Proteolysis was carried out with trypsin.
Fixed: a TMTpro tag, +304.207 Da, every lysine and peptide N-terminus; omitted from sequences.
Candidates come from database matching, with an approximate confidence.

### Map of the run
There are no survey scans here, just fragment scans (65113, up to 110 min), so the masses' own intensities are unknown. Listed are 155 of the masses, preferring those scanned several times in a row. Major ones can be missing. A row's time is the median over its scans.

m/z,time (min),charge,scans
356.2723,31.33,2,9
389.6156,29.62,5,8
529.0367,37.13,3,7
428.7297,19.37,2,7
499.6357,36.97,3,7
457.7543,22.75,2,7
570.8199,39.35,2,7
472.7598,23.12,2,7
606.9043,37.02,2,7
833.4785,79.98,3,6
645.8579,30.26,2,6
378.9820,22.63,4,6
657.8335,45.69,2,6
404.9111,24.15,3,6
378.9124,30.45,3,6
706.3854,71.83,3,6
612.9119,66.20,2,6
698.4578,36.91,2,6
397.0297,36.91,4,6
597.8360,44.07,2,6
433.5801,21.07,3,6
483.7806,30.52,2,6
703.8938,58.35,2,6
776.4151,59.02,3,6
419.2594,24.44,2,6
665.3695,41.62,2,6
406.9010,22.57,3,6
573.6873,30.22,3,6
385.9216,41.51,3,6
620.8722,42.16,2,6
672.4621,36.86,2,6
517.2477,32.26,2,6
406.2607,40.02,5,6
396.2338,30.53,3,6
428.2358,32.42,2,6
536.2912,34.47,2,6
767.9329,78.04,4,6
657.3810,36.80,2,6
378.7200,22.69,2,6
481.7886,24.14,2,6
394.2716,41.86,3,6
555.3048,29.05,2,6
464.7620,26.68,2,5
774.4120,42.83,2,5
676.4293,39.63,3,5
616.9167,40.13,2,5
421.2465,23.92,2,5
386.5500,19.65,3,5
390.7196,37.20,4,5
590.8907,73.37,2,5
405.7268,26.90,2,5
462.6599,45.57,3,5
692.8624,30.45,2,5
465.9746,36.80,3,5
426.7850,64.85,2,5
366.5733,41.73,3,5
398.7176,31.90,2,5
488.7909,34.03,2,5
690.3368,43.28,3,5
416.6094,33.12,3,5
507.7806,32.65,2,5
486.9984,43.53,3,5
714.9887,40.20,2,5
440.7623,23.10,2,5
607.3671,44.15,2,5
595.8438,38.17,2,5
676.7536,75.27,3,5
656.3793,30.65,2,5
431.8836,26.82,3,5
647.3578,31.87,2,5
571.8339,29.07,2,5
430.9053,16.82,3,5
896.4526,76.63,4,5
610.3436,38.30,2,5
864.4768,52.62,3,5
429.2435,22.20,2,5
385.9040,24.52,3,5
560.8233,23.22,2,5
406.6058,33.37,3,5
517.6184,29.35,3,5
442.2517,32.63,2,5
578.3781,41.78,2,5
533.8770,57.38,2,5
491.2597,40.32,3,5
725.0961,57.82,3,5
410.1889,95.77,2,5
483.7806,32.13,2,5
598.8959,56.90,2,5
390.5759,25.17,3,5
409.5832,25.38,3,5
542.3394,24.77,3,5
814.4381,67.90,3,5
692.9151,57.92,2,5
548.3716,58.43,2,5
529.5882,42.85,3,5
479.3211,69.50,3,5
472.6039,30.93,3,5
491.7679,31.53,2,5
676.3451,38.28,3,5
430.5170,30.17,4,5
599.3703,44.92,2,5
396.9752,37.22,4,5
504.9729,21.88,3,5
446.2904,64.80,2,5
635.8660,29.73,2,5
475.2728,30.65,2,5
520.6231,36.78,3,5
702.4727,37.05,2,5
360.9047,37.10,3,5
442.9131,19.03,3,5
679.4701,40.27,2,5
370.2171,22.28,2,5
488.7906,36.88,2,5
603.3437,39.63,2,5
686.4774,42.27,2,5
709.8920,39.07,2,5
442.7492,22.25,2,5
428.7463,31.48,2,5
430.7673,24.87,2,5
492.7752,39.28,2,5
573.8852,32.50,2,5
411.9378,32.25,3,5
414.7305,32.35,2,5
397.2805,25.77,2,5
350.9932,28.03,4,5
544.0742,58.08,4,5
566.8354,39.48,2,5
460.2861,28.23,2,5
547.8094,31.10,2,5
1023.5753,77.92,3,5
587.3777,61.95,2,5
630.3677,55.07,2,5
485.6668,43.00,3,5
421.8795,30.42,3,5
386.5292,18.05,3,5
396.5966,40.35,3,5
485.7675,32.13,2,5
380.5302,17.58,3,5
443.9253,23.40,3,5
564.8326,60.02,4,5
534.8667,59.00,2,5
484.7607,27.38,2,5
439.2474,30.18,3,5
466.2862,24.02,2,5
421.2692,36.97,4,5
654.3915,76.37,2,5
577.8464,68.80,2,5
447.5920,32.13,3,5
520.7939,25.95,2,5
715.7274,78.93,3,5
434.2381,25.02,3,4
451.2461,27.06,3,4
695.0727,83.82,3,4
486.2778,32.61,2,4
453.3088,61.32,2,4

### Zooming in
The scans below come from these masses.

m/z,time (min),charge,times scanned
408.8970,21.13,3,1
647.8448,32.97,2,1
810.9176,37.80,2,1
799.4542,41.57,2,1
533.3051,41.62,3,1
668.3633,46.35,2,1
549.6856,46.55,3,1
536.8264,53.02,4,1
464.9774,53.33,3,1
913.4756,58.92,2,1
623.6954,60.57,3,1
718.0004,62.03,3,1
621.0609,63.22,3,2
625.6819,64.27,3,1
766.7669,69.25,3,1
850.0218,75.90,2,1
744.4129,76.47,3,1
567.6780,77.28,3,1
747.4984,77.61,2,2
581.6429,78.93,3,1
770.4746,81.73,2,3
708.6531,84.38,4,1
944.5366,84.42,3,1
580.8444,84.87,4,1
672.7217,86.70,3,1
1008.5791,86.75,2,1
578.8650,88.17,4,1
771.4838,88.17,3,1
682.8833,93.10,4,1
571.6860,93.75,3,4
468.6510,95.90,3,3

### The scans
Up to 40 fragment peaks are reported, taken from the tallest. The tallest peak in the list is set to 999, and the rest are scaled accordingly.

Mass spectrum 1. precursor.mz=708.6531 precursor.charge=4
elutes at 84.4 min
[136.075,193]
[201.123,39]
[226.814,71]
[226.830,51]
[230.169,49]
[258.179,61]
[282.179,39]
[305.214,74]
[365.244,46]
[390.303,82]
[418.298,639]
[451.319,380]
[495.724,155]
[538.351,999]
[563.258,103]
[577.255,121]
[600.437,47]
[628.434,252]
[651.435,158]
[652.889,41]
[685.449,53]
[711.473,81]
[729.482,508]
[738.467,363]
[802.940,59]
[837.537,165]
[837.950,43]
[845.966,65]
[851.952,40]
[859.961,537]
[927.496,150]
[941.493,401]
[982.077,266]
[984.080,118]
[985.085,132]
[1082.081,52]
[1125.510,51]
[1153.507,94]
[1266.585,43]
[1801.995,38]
Marked peaks:
| m/z | ion |
|---|---|
| 538.35 | y2 |
| 418.30 | b1 |
| 859.96 | b13^2+ |
| 729.48 | b4 |
| 941.49 | b14^2+ |
| 451.32 | y1 |
| 738.47 | y4 |
| 628.43 | b3 |
| 136.08 | imm(Y) |
| 837.54 | y5 |
| 651.44 | y3 |
| 390.30 | a1 |
| 711.47 | b4-H2O |
| 305.21 | whole tag |
| 802.94 | b12^2+ |
| 1082.08 | b17-H2O^2+ |
| 600.44 | a3 |
| 652.89 | b9^2+ |
| 201.12 | internal-SL |
Top candidate: LPITPPPFHNEGNYIVSLSK
Certainty: 99%

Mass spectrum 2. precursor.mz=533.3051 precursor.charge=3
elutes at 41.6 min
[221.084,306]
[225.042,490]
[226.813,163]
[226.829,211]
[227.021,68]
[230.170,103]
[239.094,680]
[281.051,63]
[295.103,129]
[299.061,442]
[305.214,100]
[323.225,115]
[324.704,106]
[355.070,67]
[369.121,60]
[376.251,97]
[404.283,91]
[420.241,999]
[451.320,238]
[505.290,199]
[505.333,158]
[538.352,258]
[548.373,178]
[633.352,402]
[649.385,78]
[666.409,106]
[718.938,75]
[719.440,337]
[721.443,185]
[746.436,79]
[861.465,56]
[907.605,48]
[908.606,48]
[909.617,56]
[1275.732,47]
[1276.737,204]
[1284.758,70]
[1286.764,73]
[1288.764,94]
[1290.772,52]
Marked peaks:
| m/z | ion |
|---|---|
| 633.35 | b3 |
| 719.44 | y4-H2O |
| 538.35 | y2 |
| 451.32 | y1 |
| 505.29 | b2 |
| 666.41 | y3 |
| 324.70 | y3-H2O^2+ |
| 305.21 | whole tag |
| 376.25 | b1 |
| 746.44 | b4 |
| 649.39 | y3-NH3 |
| 861.47 | b5 |
Top candidate: AEQIN(+0.98)AQSK
Certainty: 99%

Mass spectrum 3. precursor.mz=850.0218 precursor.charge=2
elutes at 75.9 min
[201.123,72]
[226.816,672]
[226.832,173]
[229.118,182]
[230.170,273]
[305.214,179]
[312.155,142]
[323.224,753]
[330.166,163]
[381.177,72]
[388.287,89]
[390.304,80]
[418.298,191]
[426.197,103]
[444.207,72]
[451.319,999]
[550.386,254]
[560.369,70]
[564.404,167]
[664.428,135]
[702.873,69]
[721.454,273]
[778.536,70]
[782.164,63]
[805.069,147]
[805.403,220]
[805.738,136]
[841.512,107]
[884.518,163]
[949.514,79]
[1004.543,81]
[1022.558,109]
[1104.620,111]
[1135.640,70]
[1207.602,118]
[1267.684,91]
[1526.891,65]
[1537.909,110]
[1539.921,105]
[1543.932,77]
Marked peaks:
| m/z | ion |
|---|---|
| 451.32 | y1 |
| 418.30 | b1 |
| 305.21 | whole tag |
| 564.40 | y2 |
| 1022.56 | b6 |
| 841.51 | precursor-NH3^2+ |
| 1004.54 | b6-H2O |
| 390.30 | a1 |
| 1135.64 | b7 |
| 778.54 | y4 |
Top candidate: LQNNFTIIK
Certainty: 99%

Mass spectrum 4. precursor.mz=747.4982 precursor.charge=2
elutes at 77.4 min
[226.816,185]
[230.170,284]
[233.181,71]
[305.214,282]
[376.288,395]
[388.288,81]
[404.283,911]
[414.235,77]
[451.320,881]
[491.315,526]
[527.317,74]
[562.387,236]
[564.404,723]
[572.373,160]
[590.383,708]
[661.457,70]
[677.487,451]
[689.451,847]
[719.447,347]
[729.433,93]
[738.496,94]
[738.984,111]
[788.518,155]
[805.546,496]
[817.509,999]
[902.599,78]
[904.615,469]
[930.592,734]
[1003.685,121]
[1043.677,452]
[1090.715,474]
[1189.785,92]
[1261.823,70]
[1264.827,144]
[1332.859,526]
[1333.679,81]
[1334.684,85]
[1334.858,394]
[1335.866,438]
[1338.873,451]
Marked peaks:
| m/z | ion |
|---|---|
| 817.51 | b5 |
| 404.28 | b1 |
| 451.32 | y1 |
| 689.45 | b4 |
| 930.59 | b6 |
| 564.40 | y2 |
| 590.38 | b3 |
| 491.32 | b2 |
| 805.55 | y4 |
| 1090.72 | y7 |
| 904.62 | y5 |
| 1043.68 | b7 |
| 677.49 | y3 |
| 376.29 | a1 |
| 305.21 | whole tag |
| 562.39 | a3 |
| 572.37 | b3-H2O |
| 788.52 | y4-NH3 |
| 1003.69 | y6 |
| 738.98 | precursor-NH3^2+ |
| 738.50 | precursor-H2O^2+ |
| 902.60 | a6 |
| 414.24 | internal-SVVQ |
| 661.46 | a4 |
Top candidate: VSVVQIIK
Certainty: 99%

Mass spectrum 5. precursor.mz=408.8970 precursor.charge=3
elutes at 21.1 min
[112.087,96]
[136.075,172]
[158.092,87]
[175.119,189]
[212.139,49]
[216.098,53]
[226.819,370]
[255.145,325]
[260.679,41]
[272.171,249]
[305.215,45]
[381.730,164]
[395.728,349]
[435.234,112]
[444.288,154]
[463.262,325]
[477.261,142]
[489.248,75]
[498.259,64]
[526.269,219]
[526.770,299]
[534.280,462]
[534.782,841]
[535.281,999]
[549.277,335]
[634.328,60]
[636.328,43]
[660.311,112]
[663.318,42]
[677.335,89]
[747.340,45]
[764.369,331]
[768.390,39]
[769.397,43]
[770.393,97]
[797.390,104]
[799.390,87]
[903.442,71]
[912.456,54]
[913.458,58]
Marked peaks:
| m/z | ion |
|---|---|
| 395.73 | b4^2+ |
| 549.28 | y4 |
| 764.37 | y6 |
| 255.15 | y2-NH3 |
| 272.17 | y2 |
| 175.12 | y1 |
| 136.08 | imm(Y) |
| 477.26 | b5^2+ |
| 435.23 | y3 |
| 660.31 | y5-NH3 |
| 112.09 | imm(R-NH3) |
| 677.34 | y5 |
| 158.09 | y1-NH3 |
| 747.34 | y6-NH3 |
| 305.22 | whole tag |
Top candidate: RSQNYPR
Certainty: 99%

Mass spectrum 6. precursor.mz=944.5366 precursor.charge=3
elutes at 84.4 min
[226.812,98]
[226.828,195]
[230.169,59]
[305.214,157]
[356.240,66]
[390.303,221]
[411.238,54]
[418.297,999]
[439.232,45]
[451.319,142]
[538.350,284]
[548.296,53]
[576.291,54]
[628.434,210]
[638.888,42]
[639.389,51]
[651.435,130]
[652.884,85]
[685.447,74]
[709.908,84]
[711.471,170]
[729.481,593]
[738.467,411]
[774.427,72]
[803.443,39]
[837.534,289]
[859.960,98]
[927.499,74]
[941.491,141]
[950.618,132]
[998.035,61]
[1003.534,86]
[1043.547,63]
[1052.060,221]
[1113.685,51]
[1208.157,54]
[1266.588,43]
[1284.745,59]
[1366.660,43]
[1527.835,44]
Same neutral mass as scan 1, at another charge and at about the same time. The peaks in common include scan 1's b9^2+, b13^2+, b14^2+, y1, y2, y3, y4 and y5.
Marked peaks:
| m/z | ion |
|---|---|
| 418.30 | b1 |
| 729.48 | b4 |
| 738.47 | y4 |
| 837.53 | y5 |
| 538.35 | y2 |
| 390.30 | a1 |
| 1052.06 | y16^2+ |
| 628.43 | b3 |
| 711.47 | b4-H2O |
| 305.21 | whole tag |
| 451.32 | y1 |
| 941.49 | b14^2+ |
| 950.62 | y6 |
| 651.44 | y3 |
| 859.96 | b13^2+ |
| 1003.53 | y15^2+ |
| 652.88 | b9^2+ |
| 709.91 | b10^2+ |
| 774.43 | b11^2+ |
| 1043.55 | y16-NH3^2+ |
| 998.04 | b15^2+ |
| 1284.75 | y9 |
| 576.29 | internal-PPPFH |
| 1113.69 | y7 |
| 439.23 | internal-PPPF |
| 1527.84 | y11 |
Top candidate: LPITPPPFHNEGNYIVSLSK
Certainty: 99%

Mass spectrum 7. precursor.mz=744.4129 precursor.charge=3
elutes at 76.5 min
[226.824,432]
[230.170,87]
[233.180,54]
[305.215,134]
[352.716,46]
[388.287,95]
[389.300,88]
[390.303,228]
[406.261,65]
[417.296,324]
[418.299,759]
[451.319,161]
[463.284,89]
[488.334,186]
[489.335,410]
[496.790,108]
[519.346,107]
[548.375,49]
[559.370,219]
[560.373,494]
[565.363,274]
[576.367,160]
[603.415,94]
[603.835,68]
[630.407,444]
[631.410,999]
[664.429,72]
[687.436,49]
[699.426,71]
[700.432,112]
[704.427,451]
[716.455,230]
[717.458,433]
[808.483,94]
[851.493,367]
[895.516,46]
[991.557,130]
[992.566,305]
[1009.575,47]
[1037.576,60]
Marked peaks:
| m/z | ion |
|---|---|
| 704.43 | b4 |
| 851.49 | b5 |
| 992.57 | y7 |
| 565.36 | y2 |
| 451.32 | y1 |
| 576.37 | b3 |
| 305.22 | whole tag |
| 496.79 | y7^2+ |
| 808.48 | y5 |
| 463.28 | b2 |
| 664.43 | y3 |
| 406.26 | b1 |
| 1037.58 | b6 |
| 548.38 | a3 |
| 1009.58 | a6 |
| 895.52 | y6 |
Top candidate: TGIQFWTTPSGSVNK
Certainty: 99%

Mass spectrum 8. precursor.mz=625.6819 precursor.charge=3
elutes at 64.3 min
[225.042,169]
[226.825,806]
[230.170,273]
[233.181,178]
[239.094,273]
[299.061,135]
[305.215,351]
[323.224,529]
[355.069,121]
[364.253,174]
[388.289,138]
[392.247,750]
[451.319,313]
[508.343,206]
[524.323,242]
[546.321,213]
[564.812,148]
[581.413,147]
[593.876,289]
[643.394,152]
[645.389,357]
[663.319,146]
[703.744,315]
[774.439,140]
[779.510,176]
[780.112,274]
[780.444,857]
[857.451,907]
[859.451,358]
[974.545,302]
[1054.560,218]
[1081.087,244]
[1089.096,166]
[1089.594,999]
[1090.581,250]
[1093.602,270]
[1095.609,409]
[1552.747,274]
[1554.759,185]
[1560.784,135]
Marked peaks: no ion series assigned
Top candidate: no reliable match

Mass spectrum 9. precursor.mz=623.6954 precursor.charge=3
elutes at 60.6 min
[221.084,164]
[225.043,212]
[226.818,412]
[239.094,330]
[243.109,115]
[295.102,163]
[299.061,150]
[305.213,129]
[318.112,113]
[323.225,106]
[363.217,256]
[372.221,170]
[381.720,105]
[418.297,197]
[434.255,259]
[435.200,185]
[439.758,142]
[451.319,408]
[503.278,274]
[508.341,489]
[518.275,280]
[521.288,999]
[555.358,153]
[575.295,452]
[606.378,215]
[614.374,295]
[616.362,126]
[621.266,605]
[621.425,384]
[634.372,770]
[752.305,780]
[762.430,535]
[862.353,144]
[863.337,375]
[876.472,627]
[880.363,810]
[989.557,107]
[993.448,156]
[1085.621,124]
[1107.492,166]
Marked peaks:
| m/z | ion |
|---|---|
| 508.34 | y2 |
| 575.30 | b7^2+ |
| 451.32 | y1 |
| 621.43 | y3 |
| 518.28 | b6^2+ |
| 363.22 | b4-H2O^2+ |
| 418.30 | b1 |
| 372.22 | b4^2+ |
| 555.36 | b2 |
| 305.21 | whole tag |
Top candidate: IHTSYENVLGK
Certainty: 99%
Likely also present: ESLQNIQMGEMER (3+), giving y3 435.20, b2 521.29, y5 621.27, b3 634.37, y6 752.31, b4 762.43, b5 876.47, y7 880.36, b6 989.56, y8 993.45, y9 1107.49

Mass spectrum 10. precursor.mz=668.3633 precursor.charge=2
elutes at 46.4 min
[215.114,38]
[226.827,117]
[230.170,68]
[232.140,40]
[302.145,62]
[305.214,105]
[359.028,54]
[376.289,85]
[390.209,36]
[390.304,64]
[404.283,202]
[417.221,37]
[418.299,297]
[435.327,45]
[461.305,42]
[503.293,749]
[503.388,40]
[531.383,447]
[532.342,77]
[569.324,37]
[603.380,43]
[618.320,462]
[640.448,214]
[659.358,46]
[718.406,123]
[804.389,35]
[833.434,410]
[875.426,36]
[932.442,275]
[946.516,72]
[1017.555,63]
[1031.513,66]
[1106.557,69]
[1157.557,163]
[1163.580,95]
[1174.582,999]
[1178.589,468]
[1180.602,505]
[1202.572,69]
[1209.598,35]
Marked peaks:
| m/z | ion |
|---|---|
| 503.29 | y5 |
| 618.32 | y6 |
| 833.43 | b6 |
| 932.44 | y10 |
| 404.28 | b1 |
| 718.41 | b5 |
| 305.21 | whole tag |
| 376.29 | a1 |
| 532.34 | b3 |
| 946.52 | b7 |
| 1017.56 | b8 |
| 302.15 | y3-NH3 |
| 659.36 | precursor-H2O^2+ |
| 603.38 | b4 |
| 461.31 | b2 |
| 232.14 | y2 |
| 215.11 | y2-NH3 |
| 875.43 | y9 |
| 390.21 | y4 |
| 804.39 | y8 |
Top candidate: VGAADDLASGR
Certainty: 99%

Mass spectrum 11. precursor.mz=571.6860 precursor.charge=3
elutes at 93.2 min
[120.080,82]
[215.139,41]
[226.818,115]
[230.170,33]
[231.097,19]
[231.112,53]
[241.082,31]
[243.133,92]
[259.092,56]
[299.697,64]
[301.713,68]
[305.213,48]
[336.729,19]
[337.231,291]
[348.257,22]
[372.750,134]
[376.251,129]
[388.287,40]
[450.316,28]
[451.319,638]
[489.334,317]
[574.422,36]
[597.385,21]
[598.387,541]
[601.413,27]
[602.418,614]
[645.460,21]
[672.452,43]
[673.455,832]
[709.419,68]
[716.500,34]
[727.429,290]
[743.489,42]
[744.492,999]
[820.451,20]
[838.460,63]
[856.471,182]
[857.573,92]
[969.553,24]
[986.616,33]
Marked peaks:
| m/z | ion |
|---|---|
| 744.49 | b5 |
| 673.46 | b4 |
| 451.32 | y1 |
| 602.42 | b3 |
| 598.39 | y2 |
| 489.33 | b2 |
| 727.43 | y3 |
| 856.47 | y4 |
| 376.25 | b1 |
| 857.57 | b6 |
| 243.13 | internal-LE |
| 120.08 | imm(F) |
| 709.42 | y3-H2O |
| 299.70 | y2^2+ |
| 838.46 | y4-H2O |
| 259.09 | internal-EE |
| 305.21 | whole tag |
| 215.14 | internal-LE-CO |
| 574.42 | a3 |
| 716.50 | a5 |
| 986.62 | b7 |
| 241.08 | internal-EE-H2O |
| 969.55 | y5 |
| 348.26 | a1 |
| 645.46 | a4 |
| 231.10 | internal-EE-CO |
Top candidate: ALLAALEEFK
Certainty: 99%

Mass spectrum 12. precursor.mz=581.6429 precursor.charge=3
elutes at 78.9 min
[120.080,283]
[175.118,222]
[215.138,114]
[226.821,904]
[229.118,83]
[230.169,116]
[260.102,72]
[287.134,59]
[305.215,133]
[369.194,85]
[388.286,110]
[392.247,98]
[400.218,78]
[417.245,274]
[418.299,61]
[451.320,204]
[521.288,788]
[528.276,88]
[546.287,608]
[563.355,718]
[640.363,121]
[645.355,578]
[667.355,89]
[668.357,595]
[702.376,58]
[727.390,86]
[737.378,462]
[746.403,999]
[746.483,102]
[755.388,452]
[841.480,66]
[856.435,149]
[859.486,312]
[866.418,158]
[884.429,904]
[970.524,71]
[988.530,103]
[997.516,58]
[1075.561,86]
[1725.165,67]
Marked peaks:
| m/z | ion |
|---|---|
| 746.40 | y6 |
| 884.43 | b5 |
| 521.29 | b2 |
| 546.29 | y4 |
| 668.36 | b3 |
| 645.36 | y5 |
| 737.38 | b4-H2O |
| 755.39 | b4 |
| 859.49 | y7 |
| 120.08 | imm(F) |
| 417.25 | y3 |
| 175.12 | y1 |
| 866.42 | b5-H2O |
| 856.44 | a5 |
| 305.22 | whole tag |
| 640.36 | a3 |
| 215.14 | internal-LT |
| 988.53 | y8 |
| 392.25 | b1 |
| 528.28 | y4-H2O |
| 727.39 | a4 |
| 1075.56 | y9 |
| 229.12 | internal-VE |
| 400.22 | y3-NH3 |
| 970.52 | y8-H2O |
| 841.48 | y7-H2O |
| 287.13 | y2-NH3 |
| 997.52 | b6 |
Top candidate: SEFSELTVELER
Certainty: 99%

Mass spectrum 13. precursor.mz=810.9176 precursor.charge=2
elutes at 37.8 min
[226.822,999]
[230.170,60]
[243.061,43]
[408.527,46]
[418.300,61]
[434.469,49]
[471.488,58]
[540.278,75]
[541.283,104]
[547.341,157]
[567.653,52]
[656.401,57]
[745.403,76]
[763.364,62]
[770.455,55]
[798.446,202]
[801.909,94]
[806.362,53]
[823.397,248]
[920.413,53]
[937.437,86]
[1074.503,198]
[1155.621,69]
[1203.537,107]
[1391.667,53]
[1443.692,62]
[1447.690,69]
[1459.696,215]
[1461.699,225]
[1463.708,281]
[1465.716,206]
Marked peaks:
| m/z | ion |
|---|---|
| 823.40 | y7 |
| 798.45 | b4 |
| 1074.50 | y9 |
| 547.34 | b2 |
| 1203.54 | y10 |
| 541.28 | b7^2+ |
| 801.91 | precursor-H2O^2+ |
| 937.44 | y8 |
| 540.28 | y4 |
| 418.30 | b1 |
| 656.40 | a3 |
| 920.41 | y8-NH3 |
| 806.36 | y7-NH3 |
Top candidate: LEHNPGEYTTR
Certainty: 99%

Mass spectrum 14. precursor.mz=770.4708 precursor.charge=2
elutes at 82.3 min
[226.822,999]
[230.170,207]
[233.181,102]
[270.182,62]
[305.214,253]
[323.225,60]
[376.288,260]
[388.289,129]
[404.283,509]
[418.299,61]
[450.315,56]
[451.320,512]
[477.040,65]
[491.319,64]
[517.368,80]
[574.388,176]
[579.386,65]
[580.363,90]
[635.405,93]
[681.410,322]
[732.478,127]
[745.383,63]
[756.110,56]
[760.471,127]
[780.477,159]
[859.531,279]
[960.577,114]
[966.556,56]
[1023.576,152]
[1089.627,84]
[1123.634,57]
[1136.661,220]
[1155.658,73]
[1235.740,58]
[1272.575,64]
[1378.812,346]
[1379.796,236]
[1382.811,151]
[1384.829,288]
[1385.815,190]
Marked peaks:
| m/z | ion |
|---|---|
| 451.32 | y1 |
| 404.28 | b1 |
| 681.41 | y3 |
| 859.53 | b5 |
| 376.29 | a1 |
| 305.21 | whole tag |
| 1136.66 | y7 |
| 574.39 | b3 |
| 780.48 | y4 |
| 1023.58 | y6 |
| 760.47 | b4 |
| 960.58 | b6 |
| 580.36 | y2 |
| 1089.63 | b7 |
| 517.37 | b2 |
| 966.56 | y5 |
Top candidate: VLGWVTEK
Certainty: 99%

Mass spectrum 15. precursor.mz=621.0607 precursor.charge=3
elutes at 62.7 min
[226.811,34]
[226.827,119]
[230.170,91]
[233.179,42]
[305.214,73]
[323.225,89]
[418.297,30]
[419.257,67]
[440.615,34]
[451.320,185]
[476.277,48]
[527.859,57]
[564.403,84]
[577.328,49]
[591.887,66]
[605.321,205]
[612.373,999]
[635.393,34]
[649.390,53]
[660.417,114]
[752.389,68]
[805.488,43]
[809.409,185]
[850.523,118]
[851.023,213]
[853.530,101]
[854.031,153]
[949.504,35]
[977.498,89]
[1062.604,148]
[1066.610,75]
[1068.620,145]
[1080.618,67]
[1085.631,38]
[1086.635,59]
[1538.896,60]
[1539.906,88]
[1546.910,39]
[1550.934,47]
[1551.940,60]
Marked peaks:
| m/z | ion |
|---|---|
| 451.32 | y1 |
| 564.40 | y2 |
| 305.21 | whole tag |
| 649.39 | b6^2+ |
| 418.30 | b1 |
Top candidate: LKENGFIK
Certainty: 45%
Alternative assignments: none of these (prob. 55%)

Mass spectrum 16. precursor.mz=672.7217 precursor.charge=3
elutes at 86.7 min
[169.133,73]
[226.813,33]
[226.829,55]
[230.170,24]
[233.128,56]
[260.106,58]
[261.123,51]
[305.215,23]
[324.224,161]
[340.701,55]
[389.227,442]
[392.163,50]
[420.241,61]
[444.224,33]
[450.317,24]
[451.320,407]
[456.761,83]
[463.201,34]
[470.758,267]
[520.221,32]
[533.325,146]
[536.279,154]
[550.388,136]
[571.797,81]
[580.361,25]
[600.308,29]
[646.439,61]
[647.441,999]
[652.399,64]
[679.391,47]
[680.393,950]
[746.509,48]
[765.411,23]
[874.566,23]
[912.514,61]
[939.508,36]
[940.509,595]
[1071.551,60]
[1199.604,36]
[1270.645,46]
Marked peaks:
| m/z | ion |
|---|---|
| 647.44 | y3 |
| 680.39 | b3 |
| 940.51 | b5 |
| 451.32 | y1 |
| 324.22 | y3^2+ |
| 533.33 | b2 |
| 550.39 | y2 |
| 652.40 | a3 |
| 420.24 | b1 |
| 912.51 | a5 |
| 1071.55 | b6 |
| 260.11 | internal-MAG |
| 233.13 | internal-PY-CO |
| 261.12 | internal-PY |
| 392.16 | internal-PYM |
| 746.51 | y4 |
| 1270.65 | b9 |
| 1199.60 | b8 |
| 463.20 | internal-PYMA |
| 520.22 | internal-PYMAG |
| 305.22 | whole tag |
| 874.57 | y6 |
Top candidate: DLFPYMAGAVPVK
Certainty: 99%

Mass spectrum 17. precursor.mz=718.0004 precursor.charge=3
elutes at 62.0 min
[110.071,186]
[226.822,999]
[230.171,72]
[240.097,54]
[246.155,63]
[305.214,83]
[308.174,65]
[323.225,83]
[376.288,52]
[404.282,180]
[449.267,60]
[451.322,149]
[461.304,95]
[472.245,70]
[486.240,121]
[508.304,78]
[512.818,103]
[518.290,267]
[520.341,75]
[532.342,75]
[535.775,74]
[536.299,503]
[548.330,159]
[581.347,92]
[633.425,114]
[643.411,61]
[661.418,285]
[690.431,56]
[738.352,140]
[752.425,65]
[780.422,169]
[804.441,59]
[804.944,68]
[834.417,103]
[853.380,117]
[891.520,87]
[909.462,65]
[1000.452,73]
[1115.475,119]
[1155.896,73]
Marked peaks:
| m/z | ion |
|---|---|
| 536.30 | b3 |
| 518.29 | b3-H2O |
| 780.42 | b5 |
| 738.35 | y6 |
| 1115.48 | y9 |
| 853.38 | y7 |
| 305.21 | whole tag |
| 508.30 | a3 |
| 1000.45 | y8 |
| 752.43 | a5 |
| 909.46 | b6 |
| 246.16 | y2 |
| 449.27 | b2 |
Top candidate: GSSPFEQDFDSQNYAR
Certainty: 99%

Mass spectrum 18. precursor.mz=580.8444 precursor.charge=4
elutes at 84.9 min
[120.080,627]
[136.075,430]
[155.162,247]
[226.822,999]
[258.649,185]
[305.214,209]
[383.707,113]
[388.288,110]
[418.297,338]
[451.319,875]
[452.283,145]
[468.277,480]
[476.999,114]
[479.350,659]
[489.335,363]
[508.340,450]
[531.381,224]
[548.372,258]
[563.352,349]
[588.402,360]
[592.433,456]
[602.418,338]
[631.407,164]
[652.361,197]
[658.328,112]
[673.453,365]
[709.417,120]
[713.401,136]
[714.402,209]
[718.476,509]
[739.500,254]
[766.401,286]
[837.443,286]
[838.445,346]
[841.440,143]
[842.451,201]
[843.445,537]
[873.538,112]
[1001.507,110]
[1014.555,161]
Marked peaks:
| m/z | ion |
|---|---|
| 451.32 | y1 |
| 718.48 | y4 |
| 508.34 | y2 |
| 588.40 | b3 |
| 418.30 | b1 |
| 531.38 | b2 |
| 305.21 | whole tag |
| 873.54 | b6 |
Top candidate: ILGLGDQGIGGM(+15.99)GIPIGK
Certainty: 90%

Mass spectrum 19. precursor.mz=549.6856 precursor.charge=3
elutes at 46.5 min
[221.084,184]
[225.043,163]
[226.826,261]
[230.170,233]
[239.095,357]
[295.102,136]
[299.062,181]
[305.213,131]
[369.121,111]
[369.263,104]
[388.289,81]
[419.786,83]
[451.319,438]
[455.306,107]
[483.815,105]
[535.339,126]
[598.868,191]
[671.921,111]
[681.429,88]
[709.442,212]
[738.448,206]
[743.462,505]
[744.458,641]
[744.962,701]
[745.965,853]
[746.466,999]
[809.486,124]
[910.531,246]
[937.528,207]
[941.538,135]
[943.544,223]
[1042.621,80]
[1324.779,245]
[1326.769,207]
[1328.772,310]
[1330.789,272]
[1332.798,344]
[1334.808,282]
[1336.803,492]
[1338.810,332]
Marked peaks:
| m/z | ion |
|---|---|
| 451.32 | y1 |
| 910.53 | y6 |
| 738.45 | y4 |
| 598.87 | b6^2+ |
| 305.21 | whole tag |
| 809.49 | y5 |
| 455.31 | b3^2+ |
| 483.82 | b4^2+ |
| 369.26 | b1^2+ |
| 681.43 | y3 |
| 419.79 | b2^2+ |
Top candidate: KTAGMVK
Certainty: 99%

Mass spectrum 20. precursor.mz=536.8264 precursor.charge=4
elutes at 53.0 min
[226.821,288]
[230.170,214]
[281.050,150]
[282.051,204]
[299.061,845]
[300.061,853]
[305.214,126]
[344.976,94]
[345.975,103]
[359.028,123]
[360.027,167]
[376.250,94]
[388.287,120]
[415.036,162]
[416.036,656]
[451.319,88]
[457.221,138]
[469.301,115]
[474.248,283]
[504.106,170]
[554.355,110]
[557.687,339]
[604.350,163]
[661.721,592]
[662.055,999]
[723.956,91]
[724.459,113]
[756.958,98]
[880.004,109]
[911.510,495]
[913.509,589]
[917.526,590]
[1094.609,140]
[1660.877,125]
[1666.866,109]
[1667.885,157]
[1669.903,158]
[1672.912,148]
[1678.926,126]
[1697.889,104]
Marked peaks:
| m/z | ion |
|---|---|
| 557.69 | b7^3+ |
| 474.25 | y4 |
| 604.35 | y8^2+ |
| 1094.61 | y7 |
| 457.22 | y4-NH3 |
| 305.21 | whole tag |
| 469.30 | b3^2+ |
| 554.36 | b5^2+ |
| 376.25 | b1 |
Top candidate: AKELGMKPMAR
Certainty: 90%

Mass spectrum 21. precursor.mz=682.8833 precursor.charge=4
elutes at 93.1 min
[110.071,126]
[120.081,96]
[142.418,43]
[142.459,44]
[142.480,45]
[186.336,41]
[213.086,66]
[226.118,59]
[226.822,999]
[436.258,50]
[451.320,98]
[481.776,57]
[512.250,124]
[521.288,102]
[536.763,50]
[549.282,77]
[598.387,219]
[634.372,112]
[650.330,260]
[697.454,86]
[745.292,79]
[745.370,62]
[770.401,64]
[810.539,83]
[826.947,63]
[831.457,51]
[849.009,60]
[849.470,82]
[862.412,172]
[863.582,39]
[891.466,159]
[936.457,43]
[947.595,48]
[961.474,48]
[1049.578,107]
Marked peaks:
| m/z | ion |
|---|---|
| 650.33 | b3 |
| 598.39 | y2 |
| 862.41 | b5 |
| 891.47 | b14^2+ |
| 110.07 | imm(H) |
| 521.29 | a2 |
| 451.32 | y1 |
| 120.08 | imm(F) |
| 697.45 | y3 |
| 810.54 | y4 |
| 549.28 | b2 |
| 213.09 | internal-PD |
| 770.40 | b12^2+ |
| 826.95 | b13^2+ |
| 849.01 | y12^2+ |
| 961.47 | b6 |
| 947.60 | y5 |
Top candidate: DETPDVAGISHLLEHLVFK
Certainty: 99%

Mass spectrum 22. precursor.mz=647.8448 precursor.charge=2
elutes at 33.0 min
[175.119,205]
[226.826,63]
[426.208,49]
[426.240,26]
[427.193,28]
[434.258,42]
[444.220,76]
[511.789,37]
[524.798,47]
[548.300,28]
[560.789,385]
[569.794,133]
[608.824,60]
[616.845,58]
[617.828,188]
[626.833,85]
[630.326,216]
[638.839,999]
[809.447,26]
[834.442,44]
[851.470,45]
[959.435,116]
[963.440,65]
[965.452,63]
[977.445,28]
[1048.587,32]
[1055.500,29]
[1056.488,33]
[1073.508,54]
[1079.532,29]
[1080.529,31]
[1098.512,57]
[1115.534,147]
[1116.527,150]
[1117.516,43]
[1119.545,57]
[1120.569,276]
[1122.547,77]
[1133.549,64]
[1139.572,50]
Marked peaks:
| m/z | ion |
|---|---|
| 638.84 | precursor-H2O^2+ |
| 560.79 | b7^2+ |
| 1120.57 | b7 |
| 175.12 | y1 |
| 444.22 | y4 |
| 426.21 | y4-H2O |
| 851.47 | b4 |
| 834.44 | b4-NH3 |
| 434.26 | b1 |
| 427.19 | y4-NH3 |
| 548.30 | b2 |
| 426.24 | b4^2+ |
Top candidate: ENFRPGDR
Certainty: 85%
Alternative assignments: none of these (prob. 15%)

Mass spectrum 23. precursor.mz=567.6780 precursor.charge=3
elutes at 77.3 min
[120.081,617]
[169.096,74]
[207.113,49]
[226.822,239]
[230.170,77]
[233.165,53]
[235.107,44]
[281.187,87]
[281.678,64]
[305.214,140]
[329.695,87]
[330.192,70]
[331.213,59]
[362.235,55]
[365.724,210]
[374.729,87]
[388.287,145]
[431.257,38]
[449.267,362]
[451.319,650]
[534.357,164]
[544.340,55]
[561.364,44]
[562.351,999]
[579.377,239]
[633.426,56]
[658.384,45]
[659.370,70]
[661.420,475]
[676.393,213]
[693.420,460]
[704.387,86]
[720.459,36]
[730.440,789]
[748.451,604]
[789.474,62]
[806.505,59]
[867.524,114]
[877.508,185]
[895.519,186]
Marked peaks:
| m/z | ion |
|---|---|
| 562.35 | b3 |
| 730.44 | b5-H2O |
| 451.32 | y1 |
| 120.08 | imm(F) |
| 748.45 | b5 |
| 661.42 | b4 |
| 693.42 | y3 |
| 449.27 | b2 |
| 579.38 | y2 |
| 676.39 | y3-NH3 |
| 895.52 | b6 |
| 877.51 | b6-H2O |
| 534.36 | a3 |
| 305.21 | whole tag |
| 867.52 | a6 |
| 281.68 | y2-NH3^2+ |
| 789.47 | y4-NH3 |
| 806.51 | y4 |
| 633.43 | a4 |
| 362.24 | b1 |
| 544.34 | b3-H2O |
| 207.11 | internal-SF-CO |
| 235.11 | internal-SF |
| 561.36 | y2-H2O |
| 431.26 | b2-H2O |
| 720.46 | a5 |
Top candidate: GSIVSFINQK
Certainty: 99%

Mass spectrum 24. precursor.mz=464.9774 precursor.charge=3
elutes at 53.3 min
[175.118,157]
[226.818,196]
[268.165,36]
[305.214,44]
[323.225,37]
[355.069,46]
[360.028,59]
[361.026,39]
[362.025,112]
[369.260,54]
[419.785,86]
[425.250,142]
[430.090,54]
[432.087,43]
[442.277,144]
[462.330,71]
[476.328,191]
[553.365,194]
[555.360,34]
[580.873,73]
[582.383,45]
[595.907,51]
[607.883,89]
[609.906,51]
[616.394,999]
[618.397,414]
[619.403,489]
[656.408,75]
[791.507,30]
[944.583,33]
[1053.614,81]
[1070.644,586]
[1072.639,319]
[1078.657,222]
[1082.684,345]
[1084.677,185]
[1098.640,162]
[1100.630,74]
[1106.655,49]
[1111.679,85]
Marked peaks:
| m/z | ion |
|---|---|
| 553.37 | b5^2+ |
| 476.33 | b3^2+ |
| 175.12 | y1 |
| 442.28 | y4 |
| 425.25 | y4-NH3 |
| 419.79 | b2^2+ |
| 656.41 | y6 |
| 369.26 | b1^2+ |
| 609.91 | b6^2+ |
| 305.21 | whole tag |
| 555.36 | y5 |
Top candidate: KTLPGLR
Certainty: 99%

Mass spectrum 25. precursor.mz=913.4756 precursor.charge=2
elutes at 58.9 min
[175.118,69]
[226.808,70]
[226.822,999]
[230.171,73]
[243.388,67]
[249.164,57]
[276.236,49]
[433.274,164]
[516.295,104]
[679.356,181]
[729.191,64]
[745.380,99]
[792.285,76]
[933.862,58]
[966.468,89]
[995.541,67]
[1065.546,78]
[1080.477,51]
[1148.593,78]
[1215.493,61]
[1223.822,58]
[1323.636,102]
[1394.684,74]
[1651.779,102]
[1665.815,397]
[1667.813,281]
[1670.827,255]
Marked peaks:
| m/z | ion |
|---|---|
| 679.36 | y5 |
| 433.27 | b1 |
| 516.30 | y4 |
| 966.47 | y8 |
| 1065.55 | y9 |
| 175.12 | y1 |
Top candidate: QAQEVSAEYPMIR
Certainty: 99%

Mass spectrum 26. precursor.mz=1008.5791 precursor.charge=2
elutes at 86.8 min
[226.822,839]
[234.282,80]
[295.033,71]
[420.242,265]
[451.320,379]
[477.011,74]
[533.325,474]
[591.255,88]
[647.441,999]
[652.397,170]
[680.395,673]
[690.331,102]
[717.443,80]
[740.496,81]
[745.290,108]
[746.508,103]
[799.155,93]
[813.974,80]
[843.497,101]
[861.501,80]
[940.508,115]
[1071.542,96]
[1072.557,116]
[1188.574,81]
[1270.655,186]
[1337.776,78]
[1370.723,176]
Same neutral mass as scan 16, at another charge and at about the same time. Recurring here: scan 16's b2, b3, b5, b6, b9, y1, y3 and y4.
Marked peaks:
| m/z | ion |
|---|---|
| 647.44 | y3 |
| 680.40 | b3 |
| 533.33 | b2 |
| 451.32 | y1 |
| 420.24 | b1 |
| 1270.66 | b9 |
| 652.40 | a3 |
| 940.51 | b5 |
| 746.51 | y4 |
| 1071.54 | b6 |
| 591.26 | internal-PYMAGA |
Top candidate: DLFPYMAGAVPVK
Certainty: 99%

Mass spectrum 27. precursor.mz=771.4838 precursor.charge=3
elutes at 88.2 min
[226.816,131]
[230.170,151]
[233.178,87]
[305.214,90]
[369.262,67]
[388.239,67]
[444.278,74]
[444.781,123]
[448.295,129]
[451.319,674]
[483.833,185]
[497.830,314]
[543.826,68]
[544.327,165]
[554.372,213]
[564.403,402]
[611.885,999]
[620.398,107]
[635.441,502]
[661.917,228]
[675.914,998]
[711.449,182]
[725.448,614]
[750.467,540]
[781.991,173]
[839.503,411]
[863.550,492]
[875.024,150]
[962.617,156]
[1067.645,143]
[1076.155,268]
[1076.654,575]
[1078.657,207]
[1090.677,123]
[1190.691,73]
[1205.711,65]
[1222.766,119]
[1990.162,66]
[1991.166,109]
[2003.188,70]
Marked peaks:
| m/z | ion |
|---|---|
| 611.89 | b6^2+ |
| 675.91 | b7^2+ |
| 451.32 | y1 |
| 725.45 | b8^2+ |
| 750.47 | y4 |
| 635.44 | y3 |
| 863.55 | y5 |
| 839.50 | b10^2+ |
| 564.40 | y2 |
| 497.83 | b4^2+ |
| 554.37 | b5^2+ |
| 781.99 | b9^2+ |
| 962.62 | y6 |
| 875.02 | b11^2+ |
| 448.30 | b3^2+ |
| 1090.68 | y7 |
| 1222.77 | b6 |
| 305.21 | whole tag |
| 369.26 | b1^2+ |
| 1205.71 | y8 |
Top candidate: KTGVLDQVLDALK
Certainty: 99%

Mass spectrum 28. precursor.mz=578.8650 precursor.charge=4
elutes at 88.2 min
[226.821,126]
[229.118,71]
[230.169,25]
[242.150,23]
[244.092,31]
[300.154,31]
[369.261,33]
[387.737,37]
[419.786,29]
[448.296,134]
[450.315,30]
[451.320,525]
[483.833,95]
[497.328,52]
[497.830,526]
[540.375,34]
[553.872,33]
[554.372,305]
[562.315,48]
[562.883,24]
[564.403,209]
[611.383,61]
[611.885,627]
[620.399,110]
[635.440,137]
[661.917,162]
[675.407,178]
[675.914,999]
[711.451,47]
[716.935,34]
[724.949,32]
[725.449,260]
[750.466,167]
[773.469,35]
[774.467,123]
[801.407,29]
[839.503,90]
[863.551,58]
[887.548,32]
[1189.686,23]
Same neutral mass as scan 27, at another charge and at about the same time. Shared peaks include that scan's b7^2+, b8^2+, b10^2+, y1, y2, y3, y4 and y5.
Marked peaks:
| m/z | ion |
|---|---|
| 675.91 | b7^2+ |
| 611.89 | b6^2+ |
| 497.83 | b4^2+ |
| 451.32 | y1 |
| 554.37 | b5^2+ |
| 725.45 | b8^2+ |
| 564.40 | y2 |
| 750.47 | y4 |
| 635.44 | y3 |
| 448.30 | b3^2+ |
| 839.50 | b10^2+ |
| 229.12 | internal-LD |
| 863.55 | y5 |
| 716.94 | b8-NH3^2+ |
| 369.26 | b1^2+ |
| 300.15 | internal-LDA |
| 244.09 | internal-DQ |
| 419.79 | b2^2+ |
Top candidate: KTGVLDQVLDALK
Certainty: 99%

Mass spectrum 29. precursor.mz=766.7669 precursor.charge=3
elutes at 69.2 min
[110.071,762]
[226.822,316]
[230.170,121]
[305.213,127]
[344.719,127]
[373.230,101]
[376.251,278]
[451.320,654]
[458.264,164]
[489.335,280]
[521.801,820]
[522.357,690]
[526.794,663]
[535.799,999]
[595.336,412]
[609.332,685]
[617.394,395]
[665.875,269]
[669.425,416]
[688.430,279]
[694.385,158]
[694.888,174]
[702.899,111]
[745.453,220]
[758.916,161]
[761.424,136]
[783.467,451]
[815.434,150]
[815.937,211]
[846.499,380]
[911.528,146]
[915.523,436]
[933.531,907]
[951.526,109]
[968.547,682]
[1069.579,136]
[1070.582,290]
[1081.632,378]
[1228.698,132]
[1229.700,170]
Marked peaks:
| m/z | ion |
|---|---|
| 535.80 | b8^2+ |
| 933.53 | b7 |
| 110.07 | imm(H) |
| 522.36 | y2 |
| 609.33 | b9^2+ |
| 968.55 | y6 |
| 526.79 | b8-H2O^2+ |
| 451.32 | y1 |
| 783.47 | y4 |
| 915.52 | b7-H2O |
| 669.43 | y3 |
| 617.39 | b3 |
| 846.50 | b6 |
| 1081.63 | y7 |
| 1070.58 | b8 |
| 489.34 | b2 |
| 688.43 | b4 |
| 376.25 | b1 |
| 665.88 | b10^2+ |
| 745.45 | b5 |
| 815.94 | b13^2+ M+1 |
| 694.89 | b11^2+ M+1 |
| 1229.70 | y8 M+1 |
| 694.39 | b11^2+ |
| 815.43 | b13^2+ |
| 911.53 | y5 |
| 1228.70 | y8 |
| 305.21 | whole tag |
| 951.53 | y6-NH3 |
Top candidate: ALQAGTSHFLGQNFAK
Certainty: 99%

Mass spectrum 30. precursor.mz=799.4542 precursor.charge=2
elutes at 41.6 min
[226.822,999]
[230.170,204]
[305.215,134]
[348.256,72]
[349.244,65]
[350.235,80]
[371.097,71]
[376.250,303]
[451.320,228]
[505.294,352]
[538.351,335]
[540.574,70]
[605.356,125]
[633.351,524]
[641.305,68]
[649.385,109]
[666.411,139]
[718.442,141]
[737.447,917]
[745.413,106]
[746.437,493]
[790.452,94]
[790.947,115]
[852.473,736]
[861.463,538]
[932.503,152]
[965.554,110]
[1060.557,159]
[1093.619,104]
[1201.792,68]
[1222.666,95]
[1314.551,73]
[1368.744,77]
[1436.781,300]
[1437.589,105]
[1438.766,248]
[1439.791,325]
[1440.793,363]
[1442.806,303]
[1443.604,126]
The same neutral mass as scan 2, at another charge and at about the same time. The peaks in common include that scan's b1, b2, b3, b4, b5, y1, y2 and y3.
Marked peaks:
| m/z | ion |
|---|---|
| 737.45 | y4 |
| 852.47 | y5 |
| 861.46 | b5 |
| 633.35 | b3 |
| 746.44 | b4 |
| 505.29 | b2 |
| 538.35 | y2 |
| 376.25 | b1 |
| 451.32 | y1 |
| 1060.56 | b7 |
| 932.50 | b6 |
| 718.44 | a4 |
| 666.41 | y3 |
| 305.22 | whole tag |
| 605.36 | a3 |
| 790.95 | precursor-NH3^2+ |
| 965.55 | y6 |
| 649.39 | y3-NH3 |
| 1093.62 | y7 |
| 1222.67 | y8 |
| 790.45 | precursor-H2O^2+ |
| 348.26 | a1 |
Top candidate: AEQIN(+0.98)AQSK
Certainty: 99%

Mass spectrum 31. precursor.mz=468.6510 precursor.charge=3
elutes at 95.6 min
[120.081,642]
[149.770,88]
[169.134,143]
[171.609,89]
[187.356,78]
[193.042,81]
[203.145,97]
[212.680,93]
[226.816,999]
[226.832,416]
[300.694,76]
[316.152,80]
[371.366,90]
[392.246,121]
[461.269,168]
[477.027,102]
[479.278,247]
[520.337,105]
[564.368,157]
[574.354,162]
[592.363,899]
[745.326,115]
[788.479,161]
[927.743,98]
Marked peaks: no ion series assigned
Top candidate: unassigned

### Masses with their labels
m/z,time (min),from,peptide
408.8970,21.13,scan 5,RSQNYPR
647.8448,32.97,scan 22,ENFRPGDR
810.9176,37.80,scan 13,LEHNPGEYTTR
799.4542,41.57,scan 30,AEQIN(+0.98)AQSK
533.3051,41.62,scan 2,AEQIN(+0.98)AQSK
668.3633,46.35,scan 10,VGAADDLASGR
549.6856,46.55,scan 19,KTAGMVK
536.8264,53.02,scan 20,AKELGMKPMAR
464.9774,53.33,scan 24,KTLPGLR
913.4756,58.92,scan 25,QAQEVSAEYPMIR
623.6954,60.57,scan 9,IHTSYENVLGK
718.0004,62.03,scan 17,GSSPFEQDFDSQNYAR
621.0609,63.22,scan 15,LKENGFIK (only a guess)
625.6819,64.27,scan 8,no label
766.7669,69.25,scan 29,ALQAGTSHFLGQNFAK
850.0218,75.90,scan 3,LQNNFTIIK
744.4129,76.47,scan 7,TGIQFWTTPSGSVNK
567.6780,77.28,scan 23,GSIVSFINQK
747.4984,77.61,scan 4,VSVVQIIK
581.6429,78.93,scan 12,SEFSELTVELER
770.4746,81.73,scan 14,VLGWVTEK
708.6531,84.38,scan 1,LPITPPPFHNEGNYIVSLSK
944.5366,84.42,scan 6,LPITPPPFHNEGNYIVSLSK
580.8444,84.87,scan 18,ILGLGDQGIGGM(+15.99)GIPIGK
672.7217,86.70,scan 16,DLFPYMAGAVPVK
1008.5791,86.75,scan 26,DLFPYMAGAVPVK
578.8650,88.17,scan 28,KTGVLDQVLDALK
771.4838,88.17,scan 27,KTGVLDQVLDALK
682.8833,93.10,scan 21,DETPDVAGISHLLEHLVFK
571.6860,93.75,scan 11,ALLAALEEFK
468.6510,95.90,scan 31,no label